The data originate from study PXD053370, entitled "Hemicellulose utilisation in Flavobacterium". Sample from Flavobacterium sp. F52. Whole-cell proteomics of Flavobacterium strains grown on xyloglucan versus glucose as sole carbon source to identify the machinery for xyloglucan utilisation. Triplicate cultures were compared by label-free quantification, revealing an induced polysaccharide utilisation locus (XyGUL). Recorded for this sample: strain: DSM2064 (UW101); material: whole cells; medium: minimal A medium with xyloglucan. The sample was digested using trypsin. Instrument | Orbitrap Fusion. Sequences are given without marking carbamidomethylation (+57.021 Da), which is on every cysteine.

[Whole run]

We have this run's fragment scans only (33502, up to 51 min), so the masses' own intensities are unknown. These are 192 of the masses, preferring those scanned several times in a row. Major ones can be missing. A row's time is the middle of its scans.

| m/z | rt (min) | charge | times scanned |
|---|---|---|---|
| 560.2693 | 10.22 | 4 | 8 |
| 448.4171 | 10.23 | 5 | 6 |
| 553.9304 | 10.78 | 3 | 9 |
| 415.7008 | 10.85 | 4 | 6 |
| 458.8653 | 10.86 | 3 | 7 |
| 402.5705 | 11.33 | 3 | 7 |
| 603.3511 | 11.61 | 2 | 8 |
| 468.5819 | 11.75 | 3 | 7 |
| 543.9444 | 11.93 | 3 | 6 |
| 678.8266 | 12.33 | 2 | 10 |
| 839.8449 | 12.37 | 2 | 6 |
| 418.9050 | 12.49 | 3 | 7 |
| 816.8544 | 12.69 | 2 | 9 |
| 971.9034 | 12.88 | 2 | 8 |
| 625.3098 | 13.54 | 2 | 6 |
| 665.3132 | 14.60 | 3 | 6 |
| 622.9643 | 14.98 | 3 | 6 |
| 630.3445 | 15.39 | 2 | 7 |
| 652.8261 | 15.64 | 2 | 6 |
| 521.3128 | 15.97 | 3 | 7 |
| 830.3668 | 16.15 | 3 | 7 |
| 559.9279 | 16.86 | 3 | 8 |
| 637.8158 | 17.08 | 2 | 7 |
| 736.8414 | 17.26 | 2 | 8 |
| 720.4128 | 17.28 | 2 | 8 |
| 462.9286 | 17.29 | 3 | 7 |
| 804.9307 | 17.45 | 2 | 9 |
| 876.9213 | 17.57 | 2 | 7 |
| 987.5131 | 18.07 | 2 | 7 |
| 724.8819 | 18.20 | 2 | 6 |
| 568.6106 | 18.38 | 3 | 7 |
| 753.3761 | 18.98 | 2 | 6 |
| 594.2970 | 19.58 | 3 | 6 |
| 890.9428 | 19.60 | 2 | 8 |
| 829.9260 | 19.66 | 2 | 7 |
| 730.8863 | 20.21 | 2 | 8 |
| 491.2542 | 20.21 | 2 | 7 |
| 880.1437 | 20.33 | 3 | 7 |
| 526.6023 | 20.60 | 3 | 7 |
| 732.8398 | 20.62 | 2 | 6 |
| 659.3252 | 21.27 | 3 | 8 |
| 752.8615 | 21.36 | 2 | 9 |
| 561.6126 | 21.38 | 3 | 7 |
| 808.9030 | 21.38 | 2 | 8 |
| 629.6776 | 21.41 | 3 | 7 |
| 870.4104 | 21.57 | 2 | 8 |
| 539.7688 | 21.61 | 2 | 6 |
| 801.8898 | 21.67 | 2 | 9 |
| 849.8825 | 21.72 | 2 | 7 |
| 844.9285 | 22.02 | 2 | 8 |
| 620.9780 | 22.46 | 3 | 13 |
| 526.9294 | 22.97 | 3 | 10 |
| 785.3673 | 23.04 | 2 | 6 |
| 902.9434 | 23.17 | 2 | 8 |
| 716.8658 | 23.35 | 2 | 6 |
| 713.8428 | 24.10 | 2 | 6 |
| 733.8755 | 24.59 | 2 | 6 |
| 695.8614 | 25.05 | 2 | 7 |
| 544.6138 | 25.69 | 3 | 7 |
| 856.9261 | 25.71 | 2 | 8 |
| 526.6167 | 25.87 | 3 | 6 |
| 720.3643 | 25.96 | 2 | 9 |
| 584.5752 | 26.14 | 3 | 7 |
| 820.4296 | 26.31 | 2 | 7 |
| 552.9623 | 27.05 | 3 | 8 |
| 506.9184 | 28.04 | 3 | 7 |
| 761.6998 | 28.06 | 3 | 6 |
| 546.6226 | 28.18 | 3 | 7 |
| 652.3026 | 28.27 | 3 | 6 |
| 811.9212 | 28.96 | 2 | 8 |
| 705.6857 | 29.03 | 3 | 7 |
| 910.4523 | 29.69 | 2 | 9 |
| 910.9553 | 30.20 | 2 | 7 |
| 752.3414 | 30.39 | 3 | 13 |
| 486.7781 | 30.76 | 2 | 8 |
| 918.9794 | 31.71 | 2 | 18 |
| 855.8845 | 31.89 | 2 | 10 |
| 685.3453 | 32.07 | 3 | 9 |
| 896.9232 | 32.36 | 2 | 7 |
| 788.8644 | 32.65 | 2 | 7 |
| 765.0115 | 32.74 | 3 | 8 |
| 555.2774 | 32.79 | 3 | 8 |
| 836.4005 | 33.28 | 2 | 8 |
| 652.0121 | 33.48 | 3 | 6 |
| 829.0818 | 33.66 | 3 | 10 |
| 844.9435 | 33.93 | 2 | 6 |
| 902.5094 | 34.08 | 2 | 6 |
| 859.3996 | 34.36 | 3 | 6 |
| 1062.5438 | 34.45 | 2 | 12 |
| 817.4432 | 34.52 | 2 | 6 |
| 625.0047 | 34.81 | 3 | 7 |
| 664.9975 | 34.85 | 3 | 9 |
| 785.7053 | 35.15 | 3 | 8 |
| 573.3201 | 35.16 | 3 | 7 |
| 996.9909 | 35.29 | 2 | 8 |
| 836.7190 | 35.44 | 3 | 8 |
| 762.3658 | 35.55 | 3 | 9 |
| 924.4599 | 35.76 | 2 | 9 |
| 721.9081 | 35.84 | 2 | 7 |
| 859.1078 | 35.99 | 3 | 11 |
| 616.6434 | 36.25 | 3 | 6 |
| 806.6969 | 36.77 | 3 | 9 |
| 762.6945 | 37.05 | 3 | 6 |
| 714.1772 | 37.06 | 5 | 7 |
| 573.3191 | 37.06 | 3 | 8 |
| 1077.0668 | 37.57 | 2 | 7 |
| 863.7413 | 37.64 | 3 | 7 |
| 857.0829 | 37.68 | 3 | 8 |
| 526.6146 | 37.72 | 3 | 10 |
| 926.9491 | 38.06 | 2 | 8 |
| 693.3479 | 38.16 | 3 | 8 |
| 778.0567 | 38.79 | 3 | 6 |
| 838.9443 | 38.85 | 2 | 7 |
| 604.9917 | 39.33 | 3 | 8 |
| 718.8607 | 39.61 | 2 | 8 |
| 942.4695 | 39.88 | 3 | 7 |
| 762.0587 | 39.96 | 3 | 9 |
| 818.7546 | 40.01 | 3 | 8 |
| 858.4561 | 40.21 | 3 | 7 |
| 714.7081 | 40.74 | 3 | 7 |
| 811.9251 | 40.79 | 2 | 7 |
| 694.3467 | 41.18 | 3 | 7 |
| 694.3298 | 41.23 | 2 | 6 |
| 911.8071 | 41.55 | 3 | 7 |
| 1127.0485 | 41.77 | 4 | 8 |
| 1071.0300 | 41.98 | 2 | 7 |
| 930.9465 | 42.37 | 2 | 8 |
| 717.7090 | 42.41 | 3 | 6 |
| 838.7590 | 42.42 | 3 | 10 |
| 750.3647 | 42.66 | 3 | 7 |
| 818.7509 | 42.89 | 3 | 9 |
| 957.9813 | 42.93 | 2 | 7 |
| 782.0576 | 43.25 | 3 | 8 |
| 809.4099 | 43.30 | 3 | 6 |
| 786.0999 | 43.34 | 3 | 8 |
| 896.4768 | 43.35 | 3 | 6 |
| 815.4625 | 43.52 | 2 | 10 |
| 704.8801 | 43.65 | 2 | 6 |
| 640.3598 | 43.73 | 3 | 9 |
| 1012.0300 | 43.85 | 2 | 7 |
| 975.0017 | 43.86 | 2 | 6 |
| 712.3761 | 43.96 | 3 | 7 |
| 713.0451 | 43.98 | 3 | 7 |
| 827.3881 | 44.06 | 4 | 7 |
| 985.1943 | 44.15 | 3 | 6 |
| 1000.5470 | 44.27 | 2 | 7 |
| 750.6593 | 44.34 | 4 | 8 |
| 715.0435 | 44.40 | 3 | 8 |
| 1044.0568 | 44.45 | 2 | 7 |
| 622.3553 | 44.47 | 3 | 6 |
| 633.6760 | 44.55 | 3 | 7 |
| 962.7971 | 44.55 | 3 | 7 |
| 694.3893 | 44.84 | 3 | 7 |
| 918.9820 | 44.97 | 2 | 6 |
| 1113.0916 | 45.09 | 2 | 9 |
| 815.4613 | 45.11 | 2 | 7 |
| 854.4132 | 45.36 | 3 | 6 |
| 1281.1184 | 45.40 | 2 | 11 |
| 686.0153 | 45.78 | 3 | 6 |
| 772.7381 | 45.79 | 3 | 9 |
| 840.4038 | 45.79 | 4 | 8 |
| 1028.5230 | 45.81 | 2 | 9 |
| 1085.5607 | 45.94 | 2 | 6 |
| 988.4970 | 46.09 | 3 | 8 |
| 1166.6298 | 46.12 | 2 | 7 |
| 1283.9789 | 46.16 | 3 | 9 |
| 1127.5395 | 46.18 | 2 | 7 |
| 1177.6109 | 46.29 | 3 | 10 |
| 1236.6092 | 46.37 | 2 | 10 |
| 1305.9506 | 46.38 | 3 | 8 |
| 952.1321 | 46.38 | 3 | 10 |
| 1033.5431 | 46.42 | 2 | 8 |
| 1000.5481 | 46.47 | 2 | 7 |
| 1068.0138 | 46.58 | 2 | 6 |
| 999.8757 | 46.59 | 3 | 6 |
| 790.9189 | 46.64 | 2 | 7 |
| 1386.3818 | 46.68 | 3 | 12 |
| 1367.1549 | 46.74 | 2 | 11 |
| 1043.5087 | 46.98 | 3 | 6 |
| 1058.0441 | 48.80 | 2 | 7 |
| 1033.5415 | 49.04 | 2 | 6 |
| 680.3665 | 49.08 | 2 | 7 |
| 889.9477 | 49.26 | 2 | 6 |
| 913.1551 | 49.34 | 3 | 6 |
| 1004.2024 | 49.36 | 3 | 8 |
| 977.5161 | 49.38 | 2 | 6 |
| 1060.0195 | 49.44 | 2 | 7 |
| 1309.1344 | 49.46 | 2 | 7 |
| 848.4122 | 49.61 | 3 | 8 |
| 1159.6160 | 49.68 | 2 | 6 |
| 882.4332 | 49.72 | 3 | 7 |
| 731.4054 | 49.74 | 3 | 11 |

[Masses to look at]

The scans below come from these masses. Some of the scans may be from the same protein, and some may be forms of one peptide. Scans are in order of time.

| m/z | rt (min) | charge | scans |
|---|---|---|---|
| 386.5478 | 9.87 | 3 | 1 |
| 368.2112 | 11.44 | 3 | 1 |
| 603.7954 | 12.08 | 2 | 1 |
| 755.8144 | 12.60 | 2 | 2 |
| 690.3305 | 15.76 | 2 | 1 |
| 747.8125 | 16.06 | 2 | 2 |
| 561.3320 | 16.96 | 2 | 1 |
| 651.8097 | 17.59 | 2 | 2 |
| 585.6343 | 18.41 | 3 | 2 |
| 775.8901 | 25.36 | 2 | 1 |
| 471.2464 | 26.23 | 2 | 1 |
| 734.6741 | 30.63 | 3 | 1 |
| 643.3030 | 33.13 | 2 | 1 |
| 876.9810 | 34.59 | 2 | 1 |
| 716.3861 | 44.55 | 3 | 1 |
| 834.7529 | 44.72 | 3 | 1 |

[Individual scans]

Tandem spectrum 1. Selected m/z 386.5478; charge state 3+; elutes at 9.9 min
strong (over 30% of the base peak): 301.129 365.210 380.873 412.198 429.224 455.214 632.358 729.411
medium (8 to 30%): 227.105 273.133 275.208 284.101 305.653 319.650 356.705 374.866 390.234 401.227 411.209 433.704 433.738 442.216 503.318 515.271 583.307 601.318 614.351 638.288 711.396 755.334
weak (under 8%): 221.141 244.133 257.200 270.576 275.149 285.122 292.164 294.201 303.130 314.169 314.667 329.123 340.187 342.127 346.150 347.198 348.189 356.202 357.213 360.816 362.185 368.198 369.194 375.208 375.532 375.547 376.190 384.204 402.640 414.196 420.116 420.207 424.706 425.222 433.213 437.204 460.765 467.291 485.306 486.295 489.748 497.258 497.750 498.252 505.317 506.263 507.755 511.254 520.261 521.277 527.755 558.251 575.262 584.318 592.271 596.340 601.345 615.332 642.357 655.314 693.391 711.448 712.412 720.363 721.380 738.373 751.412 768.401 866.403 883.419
Peak identities:
| m/z | ion |
|---|---|
| 275.21 | y2 +KK |
| 390.23 | y3 +D |
| 503.32 | y4 +L |
| 632.36 | y5 +E |
| 729.41 | y6 +P |
| 365.21 | y6++ |
| 433.74 | y7++ +H |
| 515.27 | y8++ +Y |
| 292.16 | b2 +KY |
| 429.22 | b3 +H |
| 655.31 | b5 +PE |
| 768.40 | b6 +L |
| 883.42 | b7 +D |
| 442.22 | b7++ |
| 506.26 | b8++ +K |
| 485.31 | y4-H2O |
| 486.30 | y4-NH3 |
| 614.35 | y5-H2O |
| 615.33 | y5-NH3 |
| 711.40 | y6-H2O |
| 356.20 | y6-H2O++ |
| 425.22 | y7-NH3++ |
| 411.21 | b3-H2O |
| 412.20 | b3-NH3 |
| 638.29 | b5-NH3 |
| 319.65 | b5-NH3++ |
| 376.19 | b6-NH3++ |
| 866.40 | b7-NH3 |
| 433.21 | b7-H2O++ |
| 433.70 | b7-NH3++ |
| 497.26 | b8-H2O++ |
| 497.75 | b8-NH3++ |
| 401.23 | a3 |
| 380.87 | precursor-NH3+++ |
| 273.13 | int(YH-CO) |
| 301.13 | int(YH) |
| 340.19 | int(PEL) |
| 357.21 | int(LDK) |
| 455.21 | int(PELD) |
| 583.31 | int(PELDK) |
| 498.25 | b8-NH3++ iso1 |
Peptide: KYHPELDKK - confident, 99%

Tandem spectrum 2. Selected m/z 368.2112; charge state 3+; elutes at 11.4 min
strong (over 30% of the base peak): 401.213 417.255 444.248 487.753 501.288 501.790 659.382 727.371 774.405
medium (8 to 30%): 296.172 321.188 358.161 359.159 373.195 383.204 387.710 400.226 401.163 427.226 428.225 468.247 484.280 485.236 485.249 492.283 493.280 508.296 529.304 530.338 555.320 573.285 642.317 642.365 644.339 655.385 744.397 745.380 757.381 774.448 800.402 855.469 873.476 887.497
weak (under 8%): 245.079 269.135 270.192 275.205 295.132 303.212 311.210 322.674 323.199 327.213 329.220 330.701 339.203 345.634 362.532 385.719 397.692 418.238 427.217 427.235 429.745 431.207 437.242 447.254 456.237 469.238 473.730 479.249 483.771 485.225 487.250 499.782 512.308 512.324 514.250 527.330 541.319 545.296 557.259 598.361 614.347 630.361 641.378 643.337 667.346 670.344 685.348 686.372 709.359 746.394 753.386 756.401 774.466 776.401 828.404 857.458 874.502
Peak identities:
| m/z | ion |
|---|---|
| 303.21 | y2 +KR |
| 417.26 | y3 +N |
| 530.34 | y4 +I |
| 659.38 | y5 +E |
| 774.41 | y6 +D |
| 387.71 | y6++ |
| 887.50 | y7 +L |
| 508.30 | y8++ +K |
| 329.22 | b3 +SKL |
| 444.25 | b4 +D |
| 573.29 | b5 +E |
| 686.37 | b6 +I |
| 800.40 | b7 +N |
| 400.23 | y3-NH3 |
| 641.38 | y5-H2O |
| 642.37 | y5-NH3 |
| 321.19 | y5-H2O++ |
| 756.40 | y6-H2O |
| 757.38 | y6-NH3 |
| 499.78 | y8-NH3++ |
| 311.21 | b3-H2O |
| 427.22 | b4-NH3 |
| 456.24 | b8-NH3++ |
| 362.53 | precursor-NH3+++ |
| 358.16 | int(LDE) |
Peptide: SKLDEINKR - confident, 99%

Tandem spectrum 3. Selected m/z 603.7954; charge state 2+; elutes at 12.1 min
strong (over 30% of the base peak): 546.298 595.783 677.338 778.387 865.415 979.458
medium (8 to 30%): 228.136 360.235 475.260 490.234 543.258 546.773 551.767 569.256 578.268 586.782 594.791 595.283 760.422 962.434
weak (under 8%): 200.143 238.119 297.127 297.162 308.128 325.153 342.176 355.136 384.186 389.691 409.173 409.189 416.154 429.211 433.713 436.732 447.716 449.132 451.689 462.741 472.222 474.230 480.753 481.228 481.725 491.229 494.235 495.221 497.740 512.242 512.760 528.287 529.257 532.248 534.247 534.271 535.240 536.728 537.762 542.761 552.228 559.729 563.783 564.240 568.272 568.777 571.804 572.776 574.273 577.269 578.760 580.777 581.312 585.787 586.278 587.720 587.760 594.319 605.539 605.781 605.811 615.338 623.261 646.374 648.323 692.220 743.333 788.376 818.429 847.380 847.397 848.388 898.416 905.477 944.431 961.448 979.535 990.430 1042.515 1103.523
Peak identities:
| m/z | ion |
|---|---|
| 360.24 | y3 +GKR |
| 475.26 | y4 +D |
| 546.30 | y5 +A |
| 677.34 | y6 +M |
| 778.39 | y7 +T |
| 389.69 | y7++ |
| 865.42 | y8 +S |
| 979.46 | y9 +N |
| 490.23 | y9++ |
| 546.77 | y10++ +L |
| 228.14 | b2 +NL |
| 342.18 | b3 +N |
| 429.21 | b4 +S |
| 528.29 | y5-H2O |
| 847.40 | y8-H2O |
| 848.39 | y8-NH3 |
| 961.45 | y9-H2O |
| 962.43 | y9-NH3 |
| 481.23 | y9-H2O++ |
| 481.73 | y9-NH3++ |
| 325.15 | b3-NH3 |
| 512.24 | b5-H2O |
| 594.79 | precursor-H2O++ |
| 595.28 | precursor-NH3++ |
| 595.78 | precursor-NH3++ iso1 |
Peptide: NLNSTMADGKR - confident, 99%

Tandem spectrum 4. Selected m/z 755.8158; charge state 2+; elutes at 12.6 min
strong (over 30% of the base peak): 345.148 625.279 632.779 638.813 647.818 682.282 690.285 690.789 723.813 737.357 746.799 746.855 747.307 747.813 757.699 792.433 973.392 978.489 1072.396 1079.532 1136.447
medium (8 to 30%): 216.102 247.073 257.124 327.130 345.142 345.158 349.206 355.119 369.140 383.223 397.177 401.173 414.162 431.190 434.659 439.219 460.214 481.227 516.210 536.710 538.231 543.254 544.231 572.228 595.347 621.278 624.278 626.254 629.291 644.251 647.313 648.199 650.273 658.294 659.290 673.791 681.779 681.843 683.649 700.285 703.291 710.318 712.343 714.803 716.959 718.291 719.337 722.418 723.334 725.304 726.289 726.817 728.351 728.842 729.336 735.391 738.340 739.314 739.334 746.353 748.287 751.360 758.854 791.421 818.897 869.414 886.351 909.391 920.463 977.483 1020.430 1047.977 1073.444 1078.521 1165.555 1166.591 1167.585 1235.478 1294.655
Peak identities:
| m/z | ion |
|---|---|
| 439.22 | y3 +YKE |
| 625.28 | y5 +GE |
| 973.39 | y8 +SNM(ox) |
| 1136.45 | y9 +Y |
| 632.78 | y10++ +K |
| 690.29 | y11++ +D |
| 247.07 | b2 +MD |
| 538.23 | b4 +KY |
| 739.31 | b6 +SN |
| 886.35 | b7 +M(ox) |
| 1072.40 | b9 +GE |
| 536.71 | b9++ |
| 1235.48 | b10 +Y |
| 682.28 | b11++ +K |
| 909.39 | y8-CH4SO |
| 624.28 | y10-NH3++ |
| 658.29 | y11-CH4SO++ |
| 681.78 | y11-NH3++ |
| 723.81 | precursor-CH4SO++ |
| 746.80 | precursor-H2O++ |
| 747.31 | precursor-NH3++ |
| 690.79 | y11++ iso1 |
| 747.81 | precursor-NH3++ iso1 |
Peptide: MDKYSNM(ox)GEYKE - probable, 90%
Another precursor seems to contribute: SQQSTGEGSANLTTK, charge 2, m/z 754.86; its peaks: y3 349.21, b4 431.19, y8 791.42, y9 920.46, y10 977.48

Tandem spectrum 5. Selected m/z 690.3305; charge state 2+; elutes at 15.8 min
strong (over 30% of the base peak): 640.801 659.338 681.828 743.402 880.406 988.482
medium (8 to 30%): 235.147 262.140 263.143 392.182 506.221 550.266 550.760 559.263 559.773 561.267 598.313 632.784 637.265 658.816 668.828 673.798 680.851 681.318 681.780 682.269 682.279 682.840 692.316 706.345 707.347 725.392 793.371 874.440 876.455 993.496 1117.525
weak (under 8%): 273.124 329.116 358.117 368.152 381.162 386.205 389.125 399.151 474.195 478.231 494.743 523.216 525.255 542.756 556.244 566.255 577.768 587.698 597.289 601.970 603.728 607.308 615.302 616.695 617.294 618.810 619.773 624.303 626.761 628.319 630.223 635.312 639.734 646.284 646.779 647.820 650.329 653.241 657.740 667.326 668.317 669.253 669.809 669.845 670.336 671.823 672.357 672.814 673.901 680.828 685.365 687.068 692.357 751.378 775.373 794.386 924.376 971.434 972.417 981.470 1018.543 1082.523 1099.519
Peak identities:
| m/z | ion |
|---|---|
| 262.14 | y2 +DK |
| 743.40 | y6 |
| 874.44 | y7 +M |
| 988.48 | y8 +N |
| 494.74 | y8++ |
| 1117.53 | y9 +E |
| 559.26 | y9++ |
| 640.80 | y10++ +Y |
| 263.14 | b2 +VY |
| 392.18 | b3 +E |
| 506.22 | b4 +N |
| 637.27 | b5 +M |
| 559.77 | b9++ |
| 617.29 | b10++ +D |
| 725.39 | y6-H2O |
| 1099.52 | y9-H2O |
| 550.27 | y9-H2O++ |
| 550.76 | b9-H2O++ |
| 235.15 | a2 |
| 478.23 | a4 |
| 681.32 | precursor-H2O++ |
| 681.83 | precursor-NH3++ |
Peptide: VYENMPERVDK - confident, 99%
Another precursor seems to contribute: NGTLISSGTGQTSR, charge 2, m/z 689.85; its peaks: b4 386.21, y7 706.35, y9 880.41, y10 993.50

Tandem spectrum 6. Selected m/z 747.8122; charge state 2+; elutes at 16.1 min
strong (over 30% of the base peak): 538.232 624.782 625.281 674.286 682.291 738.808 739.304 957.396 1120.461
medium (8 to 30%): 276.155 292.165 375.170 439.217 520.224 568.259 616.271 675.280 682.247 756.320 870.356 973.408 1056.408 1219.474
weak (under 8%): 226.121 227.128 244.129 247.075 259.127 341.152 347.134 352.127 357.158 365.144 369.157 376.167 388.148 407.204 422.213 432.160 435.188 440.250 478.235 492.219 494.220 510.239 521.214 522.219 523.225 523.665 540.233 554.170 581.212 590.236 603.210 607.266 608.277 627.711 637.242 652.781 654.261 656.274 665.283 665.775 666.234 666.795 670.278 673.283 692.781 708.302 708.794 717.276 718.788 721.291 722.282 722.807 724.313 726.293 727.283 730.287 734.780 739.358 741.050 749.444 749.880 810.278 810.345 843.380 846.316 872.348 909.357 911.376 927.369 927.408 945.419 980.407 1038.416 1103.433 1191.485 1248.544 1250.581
Relative to scan 4, the neutral mass is about 16.01 Da lighter. Recurring here: scan 4's b2, b4, b6, y3 and y5. Shifted by that mass, divided by the ion's charge: that scan's b7 to 870.36, b9 to 1056.41, b10 to 1219.47, b11++ to 674.29, y8 to 957.40.
Peak identities:
| m/z | ion |
|---|---|
| 276.16 | y2 +KE |
| 439.22 | y3 +Y |
| 568.26 | y4 +E |
| 625.28 | y5 +G |
| 756.32 | y6 +M |
| 957.40 | y8 +SN |
| 1120.46 | y9 +Y |
| 1248.54 | y10 +K |
| 624.78 | y10++ |
| 682.29 | y11++ +D |
| 247.08 | b2 +MD |
| 375.17 | b3 +K |
| 538.23 | b4 +Y |
| 739.30 | b6 +SN |
| 870.36 | b7 +M |
| 927.37 | b8 +G |
| 1056.41 | b9 +E |
| 1219.47 | b10 +Y |
| 674.29 | b11++ +K |
| 259.13 | y2-NH3 |
| 1103.43 | y9-NH3 |
| 616.27 | y10-NH3++ |
| 673.28 | y11-H2O++ |
| 357.16 | b3-H2O |
| 520.22 | b4-H2O |
| 721.29 | b6-H2O |
| 722.28 | b6-NH3 |
| 909.36 | b8-H2O |
| 665.28 | b11-H2O++ |
| 665.78 | b11-NH3++ |
| 510.24 | a4 |
| 1191.49 | a10 |
| 738.81 | precursor-H2O++ |
| 244.13 | int(DK) |
| 292.17 | int(KY) |
| 347.13 | int(YSN-H2O) |
| 365.14 | int(YSN) |
| 494.22 | int(DKYS) |
Peptide: MDKYSNMGEYKE - confident, 99%

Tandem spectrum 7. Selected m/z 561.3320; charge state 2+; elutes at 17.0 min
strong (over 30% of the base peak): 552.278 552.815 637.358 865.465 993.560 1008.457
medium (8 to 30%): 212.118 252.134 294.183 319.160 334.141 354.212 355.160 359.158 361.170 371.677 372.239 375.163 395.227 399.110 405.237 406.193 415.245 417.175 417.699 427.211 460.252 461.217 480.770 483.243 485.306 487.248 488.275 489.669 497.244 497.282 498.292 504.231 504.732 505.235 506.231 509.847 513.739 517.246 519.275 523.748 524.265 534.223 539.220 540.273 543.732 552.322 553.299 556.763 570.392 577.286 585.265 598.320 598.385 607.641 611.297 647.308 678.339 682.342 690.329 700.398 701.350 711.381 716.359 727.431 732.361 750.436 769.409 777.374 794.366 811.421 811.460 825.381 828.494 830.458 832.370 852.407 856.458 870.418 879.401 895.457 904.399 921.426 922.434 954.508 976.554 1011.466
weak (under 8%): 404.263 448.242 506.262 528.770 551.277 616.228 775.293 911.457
Peak identities:
| m/z | ion |
|---|---|
| 294.18 | y2 +FK |
| 395.23 | y3 +T |
| 524.27 | y4 +E |
| 637.36 | y5 +I |
| 750.44 | y6 +I |
| 865.47 | y7 +D |
| 993.56 | y8 +K |
| 497.28 | y8++ |
| 485.31 | b4 |
| 598.39 | b5 +I |
| 727.43 | b6 +E |
| 828.49 | b7 +T |
| 488.28 | b8++ +F |
| 506.26 | y4-H2O |
| 354.21 | b3-H2O |
| 811.46 | b7-NH3 |
| 570.39 | a5 |
| 552.32 | precursor-H2O++ |
| 552.82 | precursor-NH3++ |
Peptide: KKDIIETFK - confident, 99%

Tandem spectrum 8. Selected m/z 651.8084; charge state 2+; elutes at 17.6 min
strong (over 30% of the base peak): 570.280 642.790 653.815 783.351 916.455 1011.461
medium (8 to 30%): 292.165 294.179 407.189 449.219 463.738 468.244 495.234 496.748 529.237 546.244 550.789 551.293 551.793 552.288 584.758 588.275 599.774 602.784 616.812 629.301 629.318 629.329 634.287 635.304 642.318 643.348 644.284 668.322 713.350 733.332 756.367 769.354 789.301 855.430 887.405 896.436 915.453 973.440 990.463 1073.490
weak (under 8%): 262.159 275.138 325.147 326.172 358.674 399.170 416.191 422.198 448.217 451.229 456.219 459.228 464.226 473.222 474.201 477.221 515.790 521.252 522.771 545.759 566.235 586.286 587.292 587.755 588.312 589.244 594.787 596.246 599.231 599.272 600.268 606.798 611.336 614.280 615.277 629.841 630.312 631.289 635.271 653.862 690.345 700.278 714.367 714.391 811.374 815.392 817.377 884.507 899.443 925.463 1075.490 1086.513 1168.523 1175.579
Peak identities:
| m/z | ion |
|---|---|
| 294.18 | y2 +FK |
| 468.24 | y4 +SS |
| 668.32 | y6 +AE |
| 783.35 | y7 +D |
| 896.44 | y8 +I |
| 1011.46 | y9 +D |
| 570.28 | y10++ +K |
| 292.17 | b2 +YK |
| 407.19 | b3 +D |
| 635.30 | b5 +ID |
| 275.14 | b2-NH3 |
| 817.38 | b7-H2O |
Peptide: YKDIDAESSFK - probable, 90%
Another precursor seems to contribute: QTWMSNVGHDK, charge 2, m/z 651.80; its peaks: b3 416.19, y4 456.22, y7 756.37, y8 887.41

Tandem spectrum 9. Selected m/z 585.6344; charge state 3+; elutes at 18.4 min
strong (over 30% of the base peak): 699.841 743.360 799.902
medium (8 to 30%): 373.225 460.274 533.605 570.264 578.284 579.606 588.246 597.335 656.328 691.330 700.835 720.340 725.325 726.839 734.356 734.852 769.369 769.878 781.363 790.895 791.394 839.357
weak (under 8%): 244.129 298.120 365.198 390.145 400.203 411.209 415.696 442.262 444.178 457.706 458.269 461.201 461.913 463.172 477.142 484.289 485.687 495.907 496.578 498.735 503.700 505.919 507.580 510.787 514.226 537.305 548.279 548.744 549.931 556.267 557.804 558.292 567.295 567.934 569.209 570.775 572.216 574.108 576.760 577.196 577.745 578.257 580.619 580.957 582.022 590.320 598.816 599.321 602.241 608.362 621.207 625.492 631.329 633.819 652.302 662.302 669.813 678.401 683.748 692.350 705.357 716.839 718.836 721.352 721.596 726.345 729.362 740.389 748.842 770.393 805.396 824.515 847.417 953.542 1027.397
Peak identities:
| m/z | ion |
|---|---|
| 460.27 | y4 |
| 597.34 | y5 +H |
| 953.54 | y8 +EKV |
| 598.82 | y10++ +DQ |
| 656.33 | y11++ +D |
| 699.84 | y12++ +S |
| 743.36 | y13++ +S |
| 495.91 | y13+++ |
| 799.90 | y14++ +L |
| 533.61 | y14+++ |
| 769.37 | b14++ |
| 442.26 | y4-H2O |
| 678.40 | y6-H2O |
| 691.33 | y12-NH3++ |
| 734.36 | y13-H2O++ |
| 734.85 | y13-NH3++ |
| 790.90 | y14-H2O++ |
| 791.39 | y14-NH3++ |
| 570.78 | b11-H2O++ |
| 599.32 | y10++ iso1 |
Peptide: GVLSSDDQEKVHLEAK - confident, 99%

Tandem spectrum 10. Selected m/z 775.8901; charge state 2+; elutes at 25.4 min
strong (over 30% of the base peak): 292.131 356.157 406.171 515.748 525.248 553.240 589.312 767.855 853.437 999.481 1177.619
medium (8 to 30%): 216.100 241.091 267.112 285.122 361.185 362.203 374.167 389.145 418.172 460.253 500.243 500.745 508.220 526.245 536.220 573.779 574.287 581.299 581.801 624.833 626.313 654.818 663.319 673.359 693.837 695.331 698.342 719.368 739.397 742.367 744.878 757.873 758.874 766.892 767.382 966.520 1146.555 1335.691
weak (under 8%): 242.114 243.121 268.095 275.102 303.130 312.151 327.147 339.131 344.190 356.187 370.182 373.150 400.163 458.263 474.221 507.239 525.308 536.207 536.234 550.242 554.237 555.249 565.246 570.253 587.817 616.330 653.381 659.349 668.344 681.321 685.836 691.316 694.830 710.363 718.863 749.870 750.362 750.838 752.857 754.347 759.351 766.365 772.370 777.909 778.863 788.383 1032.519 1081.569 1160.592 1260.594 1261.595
Peak identities:
| m/z | ion |
|---|---|
| 362.20 | y3 +QSK |
| 626.31 | y5 +TY |
| 739.40 | y6 +L |
| 853.44 | y7 +N |
| 966.52 | y8 +L |
| 1177.62 | y10 +PN |
| 589.31 | y10++ |
| 624.83 | y11++ +A |
| 1335.69 | y12 +S |
| 668.34 | y12++ |
| 718.86 | y13++ +T |
| 216.10 | b2 +NT |
| 303.13 | b3 +S |
| 374.17 | b4 +A |
| 698.34 | b7 +PNL |
| 344.19 | y3-H2O |
| 1160.59 | y10-NH3 |
| 616.33 | y11-NH3++ |
| 659.35 | y12-H2O++ |
| 710.36 | y13-NH3++ |
| 285.12 | b3-H2O |
| 356.16 | b4-H2O |
| 681.32 | b7-NH3 |
| 766.89 | precursor-H2O++ |
| 767.38 | precursor-NH3++ |
Peptide: NTSAPNLNLTYQSK - confident, 99%
Another precursor seems to contribute: YQNFPNDVNVGER, charge 2, m/z 776.36; its peaks: b2 292.13, y3 361.19, b3 406.17, y4 460.25, b4 553.24, y6 673.36, y7 788.38, y9 999.48, y10 1146.56, y11 1260.59

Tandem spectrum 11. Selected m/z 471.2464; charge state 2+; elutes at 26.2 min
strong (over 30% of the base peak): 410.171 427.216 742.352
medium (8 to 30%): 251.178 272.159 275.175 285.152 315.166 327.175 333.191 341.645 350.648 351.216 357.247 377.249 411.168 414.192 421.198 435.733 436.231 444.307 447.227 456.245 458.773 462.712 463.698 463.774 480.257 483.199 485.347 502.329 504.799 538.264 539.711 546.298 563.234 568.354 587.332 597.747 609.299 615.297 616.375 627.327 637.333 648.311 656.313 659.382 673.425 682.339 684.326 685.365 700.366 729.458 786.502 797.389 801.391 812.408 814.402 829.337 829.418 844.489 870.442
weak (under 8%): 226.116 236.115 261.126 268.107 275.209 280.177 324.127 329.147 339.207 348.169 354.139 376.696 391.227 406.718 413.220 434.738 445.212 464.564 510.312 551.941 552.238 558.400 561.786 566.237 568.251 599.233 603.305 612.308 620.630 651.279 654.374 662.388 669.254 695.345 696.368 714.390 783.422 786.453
Peak identities:
| m/z | ion |
|---|---|
| 333.19 | y2 +WK |
| 480.26 | y3 +F |
| 627.33 | y4 +F |
| 742.35 | y5 +D |
| 870.44 | y6 +K |
| 435.73 | y6++ |
| 315.17 | b3 +AKD |
| 609.30 | b5 +FF |
| 427.22 | y6-NH3++ |
| 445.21 | b4-NH3 |
Peptide: AKDFFWK - confident, 98%

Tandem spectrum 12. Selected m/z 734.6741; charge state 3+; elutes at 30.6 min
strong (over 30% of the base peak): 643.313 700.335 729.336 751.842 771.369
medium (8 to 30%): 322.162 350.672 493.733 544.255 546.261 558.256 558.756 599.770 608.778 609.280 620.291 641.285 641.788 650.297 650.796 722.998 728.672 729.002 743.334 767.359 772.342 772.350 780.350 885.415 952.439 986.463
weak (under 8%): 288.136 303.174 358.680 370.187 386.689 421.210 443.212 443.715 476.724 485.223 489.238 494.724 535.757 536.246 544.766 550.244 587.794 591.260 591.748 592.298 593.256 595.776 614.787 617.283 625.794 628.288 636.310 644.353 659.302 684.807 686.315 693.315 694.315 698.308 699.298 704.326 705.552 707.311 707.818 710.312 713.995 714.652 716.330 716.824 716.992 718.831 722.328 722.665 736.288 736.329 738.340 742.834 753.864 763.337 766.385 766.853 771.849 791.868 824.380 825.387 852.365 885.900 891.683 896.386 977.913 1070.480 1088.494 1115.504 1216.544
Peak identities:
| m/z | ion |
|---|---|
| 303.17 | y3 +AGR |
| 489.24 | y5 +GE |
| 546.26 | y6 +G |
| 643.31 | y7 +P |
| 322.16 | y7++ |
| 700.34 | y8 +G |
| 350.67 | y8++ |
| 771.37 | y9 +A |
| 885.42 | y10 +N |
| 443.21 | y10++ |
| 986.46 | y11 +T |
| 493.73 | y11++ |
| 544.26 | y12++ +T |
| 625.79 | y13++ +Y |
| 791.87 | y16++ +FGQ |
| 628.29 | y18+++ +NW |
| 620.29 | b4 |
| 767.36 | b5 +F |
| 824.38 | b6 +G |
| 952.44 | b7 +Q |
| 476.72 | b7++ |
| 1115.50 | b8 +Y |
| 558.26 | b8++ |
| 1216.54 | b9 +T |
| 608.78 | b9++ |
| 659.30 | b10++ +T |
| 716.33 | b11++ +N |
| 751.84 | b12++ +A |
| 780.35 | b13++ +G |
| 885.90 | b16++ +PGG |
| 485.22 | y11-NH3++ |
| 1070.48 | y12-NH3 |
| 617.28 | y13-NH3++ |
| 599.77 | b9-H2O++ |
| 650.30 | b10-H2O++ |
| 650.80 | b10-NH3++ |
| 707.31 | b11-H2O++ |
| 707.82 | b11-NH3++ |
| 742.83 | b12-H2O++ |
| 743.33 | b12-NH3++ |
| 592.30 | a4 |
| 728.67 | precursor-H2O+++ |
| 729.00 | precursor-NH3+++ |
| 558.76 | b8++ iso1 |
| 609.28 | b9++ iso1 |
| 729.34 | precursor-NH3+++ iso1 |
Peptide: RYNWFGQYTTNAGPGGEAGR - confident, 99%

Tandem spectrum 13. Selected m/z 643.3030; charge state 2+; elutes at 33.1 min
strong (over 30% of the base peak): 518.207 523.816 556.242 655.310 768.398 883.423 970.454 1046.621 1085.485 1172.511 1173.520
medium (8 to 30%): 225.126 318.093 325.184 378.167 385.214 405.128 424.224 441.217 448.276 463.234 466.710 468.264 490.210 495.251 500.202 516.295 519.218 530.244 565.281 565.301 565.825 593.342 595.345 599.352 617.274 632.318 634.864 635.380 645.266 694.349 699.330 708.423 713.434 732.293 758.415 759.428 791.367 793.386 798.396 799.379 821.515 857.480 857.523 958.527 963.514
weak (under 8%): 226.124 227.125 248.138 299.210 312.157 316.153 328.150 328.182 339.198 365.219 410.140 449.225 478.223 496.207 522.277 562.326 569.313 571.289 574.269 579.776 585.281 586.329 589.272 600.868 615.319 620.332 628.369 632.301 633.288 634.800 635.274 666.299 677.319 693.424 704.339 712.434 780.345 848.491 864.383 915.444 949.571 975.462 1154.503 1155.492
Peak identities:
| m/z | ion |
|---|---|
| 441.22 | y3 +YMK |
| 556.24 | y4 +D |
| 655.31 | y5 +V |
| 768.40 | y6 +I |
| 883.42 | y7 +D |
| 970.45 | y8 +S |
| 1085.49 | y9 +D |
| 1172.51 | y10 +S |
| 316.15 | b3 +ISD |
| 518.21 | b5 +SD |
| 1154.50 | y10-H2O |
| 1155.49 | y10-NH3 |
| 500.20 | b5-H2O |
| 490.21 | a5 |
| 634.80 | precursor-NH3++ |
| 318.09 | int(DSD) |
| 378.17 | int(VDY) |
| 405.13 | int(SDSD) |
| 410.14 | int(DYM) |
| 1173.52 | y10 iso1 |
Peptide: ISDSDIVDYMK - confident, 99%

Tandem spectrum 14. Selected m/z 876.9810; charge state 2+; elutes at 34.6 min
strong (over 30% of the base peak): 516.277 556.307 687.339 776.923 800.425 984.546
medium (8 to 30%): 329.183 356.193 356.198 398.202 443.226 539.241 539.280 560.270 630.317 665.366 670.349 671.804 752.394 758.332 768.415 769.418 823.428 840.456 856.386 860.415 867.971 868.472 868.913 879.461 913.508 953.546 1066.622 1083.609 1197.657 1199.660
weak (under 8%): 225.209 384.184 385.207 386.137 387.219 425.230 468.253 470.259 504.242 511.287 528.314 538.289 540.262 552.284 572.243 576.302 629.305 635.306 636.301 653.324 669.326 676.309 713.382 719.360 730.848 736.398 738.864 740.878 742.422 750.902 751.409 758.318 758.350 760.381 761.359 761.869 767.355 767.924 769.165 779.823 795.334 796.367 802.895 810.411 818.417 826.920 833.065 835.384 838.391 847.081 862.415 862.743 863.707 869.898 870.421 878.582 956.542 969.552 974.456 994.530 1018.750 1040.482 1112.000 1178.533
Peak identities:
| m/z | ion |
|---|---|
| 516.28 | y5 |
| 630.32 | y6 +N |
| 687.34 | y7 +G |
| 800.43 | y8 +I |
| 913.51 | y9 +L |
| 984.55 | y10 +A |
| 1083.61 | y11 +V |
| 1197.66 | y12 +N |
| 776.92 | y15++ +QNI |
| 329.18 | b3 +SIQ |
| 443.23 | b4 +N |
| 556.31 | b5 +I |
| 670.35 | b6 +N |
| 769.42 | b7 +V |
| 840.46 | b8 +A |
| 953.55 | b9 +L |
| 1066.62 | b10 +I |
| 669.33 | y7-H2O |
| 767.92 | y15-H2O++ |
| 768.42 | y15-NH3++ |
| 539.28 | b5-NH3 |
| 653.32 | b6-NH3 |
| 751.41 | b7-H2O |
| 752.39 | b7-NH3 |
| 823.43 | b8-NH3 |
| 528.31 | a5 |
| 867.97 | precursor-H2O++ |
| 868.47 | precursor-NH3++ |
| 356.19 | int(IQN) |
Peptide: SIQNINVALIGNPNTGK - confident, 99%

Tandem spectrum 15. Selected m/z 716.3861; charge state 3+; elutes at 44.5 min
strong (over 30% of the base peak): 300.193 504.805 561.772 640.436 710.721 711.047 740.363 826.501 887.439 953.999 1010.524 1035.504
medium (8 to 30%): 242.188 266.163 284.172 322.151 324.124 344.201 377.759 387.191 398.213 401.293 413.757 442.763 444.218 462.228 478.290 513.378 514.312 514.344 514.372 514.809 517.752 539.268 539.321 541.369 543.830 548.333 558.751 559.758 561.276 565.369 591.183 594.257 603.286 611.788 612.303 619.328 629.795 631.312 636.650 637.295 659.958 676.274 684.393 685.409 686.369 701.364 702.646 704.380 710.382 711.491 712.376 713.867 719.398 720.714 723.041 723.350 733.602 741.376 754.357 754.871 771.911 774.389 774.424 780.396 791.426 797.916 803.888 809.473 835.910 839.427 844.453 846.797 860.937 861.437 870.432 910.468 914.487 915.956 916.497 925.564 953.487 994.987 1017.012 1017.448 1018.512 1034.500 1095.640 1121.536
Peak identities:
| m/z | ion |
|---|---|
| 284.17 | y2 +HK |
| 398.21 | y3 +N |
| 740.36 | y6 +DNL |
| 887.44 | y7 +F |
| 444.22 | y7++ |
| 1034.50 | y8 +F |
| 517.75 | y8++ |
| 1121.54 | y9 +S |
| 561.28 | y9++ |
| 611.79 | y10++ +T |
| 754.36 | y13++ +ADV |
| 803.89 | y14++ +V |
| 953.49 | y17++ +SVI |
| 242.19 | b2 +KL |
| 541.37 | b5 +SVI |
| 640.44 | b6 +V |
| 826.50 | b8 +AD |
| 413.76 | b8++ |
| 925.56 | b9 +V |
| 704.38 | b13++ |
| 723.35 | y6-NH3 |
| 603.29 | y10-NH3++ |
| 809.47 | b8-NH3 |
| 504.81 | b10-H2O++ |
| 1095.64 | b11-H2O |
| 548.33 | b11-H2O++ |
| 710.38 | precursor-H2O+++ |
| 710.72 | precursor-NH3+++ |
Peptide: KLSVIVADVTSFFDNLNHK - confident, 99%

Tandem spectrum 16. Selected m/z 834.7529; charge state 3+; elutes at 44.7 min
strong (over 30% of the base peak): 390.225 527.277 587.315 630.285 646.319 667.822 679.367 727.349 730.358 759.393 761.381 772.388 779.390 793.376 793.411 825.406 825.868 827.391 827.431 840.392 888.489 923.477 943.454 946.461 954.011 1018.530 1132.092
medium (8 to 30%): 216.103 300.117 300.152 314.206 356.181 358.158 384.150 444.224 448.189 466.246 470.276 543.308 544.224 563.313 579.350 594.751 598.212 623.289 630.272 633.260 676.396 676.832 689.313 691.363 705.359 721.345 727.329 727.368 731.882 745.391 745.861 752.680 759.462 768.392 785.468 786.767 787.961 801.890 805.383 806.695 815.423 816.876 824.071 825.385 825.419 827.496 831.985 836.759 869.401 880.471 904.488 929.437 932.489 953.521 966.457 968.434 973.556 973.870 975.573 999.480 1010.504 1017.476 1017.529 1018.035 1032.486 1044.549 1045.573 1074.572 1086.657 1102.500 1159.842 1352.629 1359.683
Peak identities: nothing assigned
Peptide: not identified

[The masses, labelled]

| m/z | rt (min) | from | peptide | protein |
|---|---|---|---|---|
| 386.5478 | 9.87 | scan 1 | KYHPELDKK | - |
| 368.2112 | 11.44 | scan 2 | SKLDEINKR | - |
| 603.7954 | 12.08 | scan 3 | NLNSTMADGKR | TonB-dependent Receptor Plug Domain protein (A0AAC9D0M6) |
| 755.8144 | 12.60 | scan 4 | MDKYSNM(ox)GEYKE | - |
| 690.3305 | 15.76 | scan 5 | VYENMPERVDK | - |
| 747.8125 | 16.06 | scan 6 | MDKYSNMGEYKE | - |
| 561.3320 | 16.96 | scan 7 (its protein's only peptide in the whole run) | KKDIIETFK | Hpt domain-containing protein (A0A1G5I0S7) (rests on one peptide) |
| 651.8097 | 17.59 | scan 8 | YKDIDAESSFK | - |
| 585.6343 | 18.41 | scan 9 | GVLSSDDQEKVHLEAK | - |
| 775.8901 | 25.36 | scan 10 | NTSAPNLNLTYQSK | - |
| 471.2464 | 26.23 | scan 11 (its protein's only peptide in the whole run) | AKDFFWK | Glyoxalase-like domain protein (A0AAC9CY23) (rests on one peptide) |
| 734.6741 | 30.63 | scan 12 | RYNWFGQYTTNAGPGGEAGR | - |
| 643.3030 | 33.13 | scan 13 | ISDSDIVDYMK | - |
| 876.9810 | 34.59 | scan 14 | SIQNINVALIGNPNTGK | - |
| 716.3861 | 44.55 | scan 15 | KLSVIVADVTSFFDNLNHK | - |
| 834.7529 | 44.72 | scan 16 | unknown | - |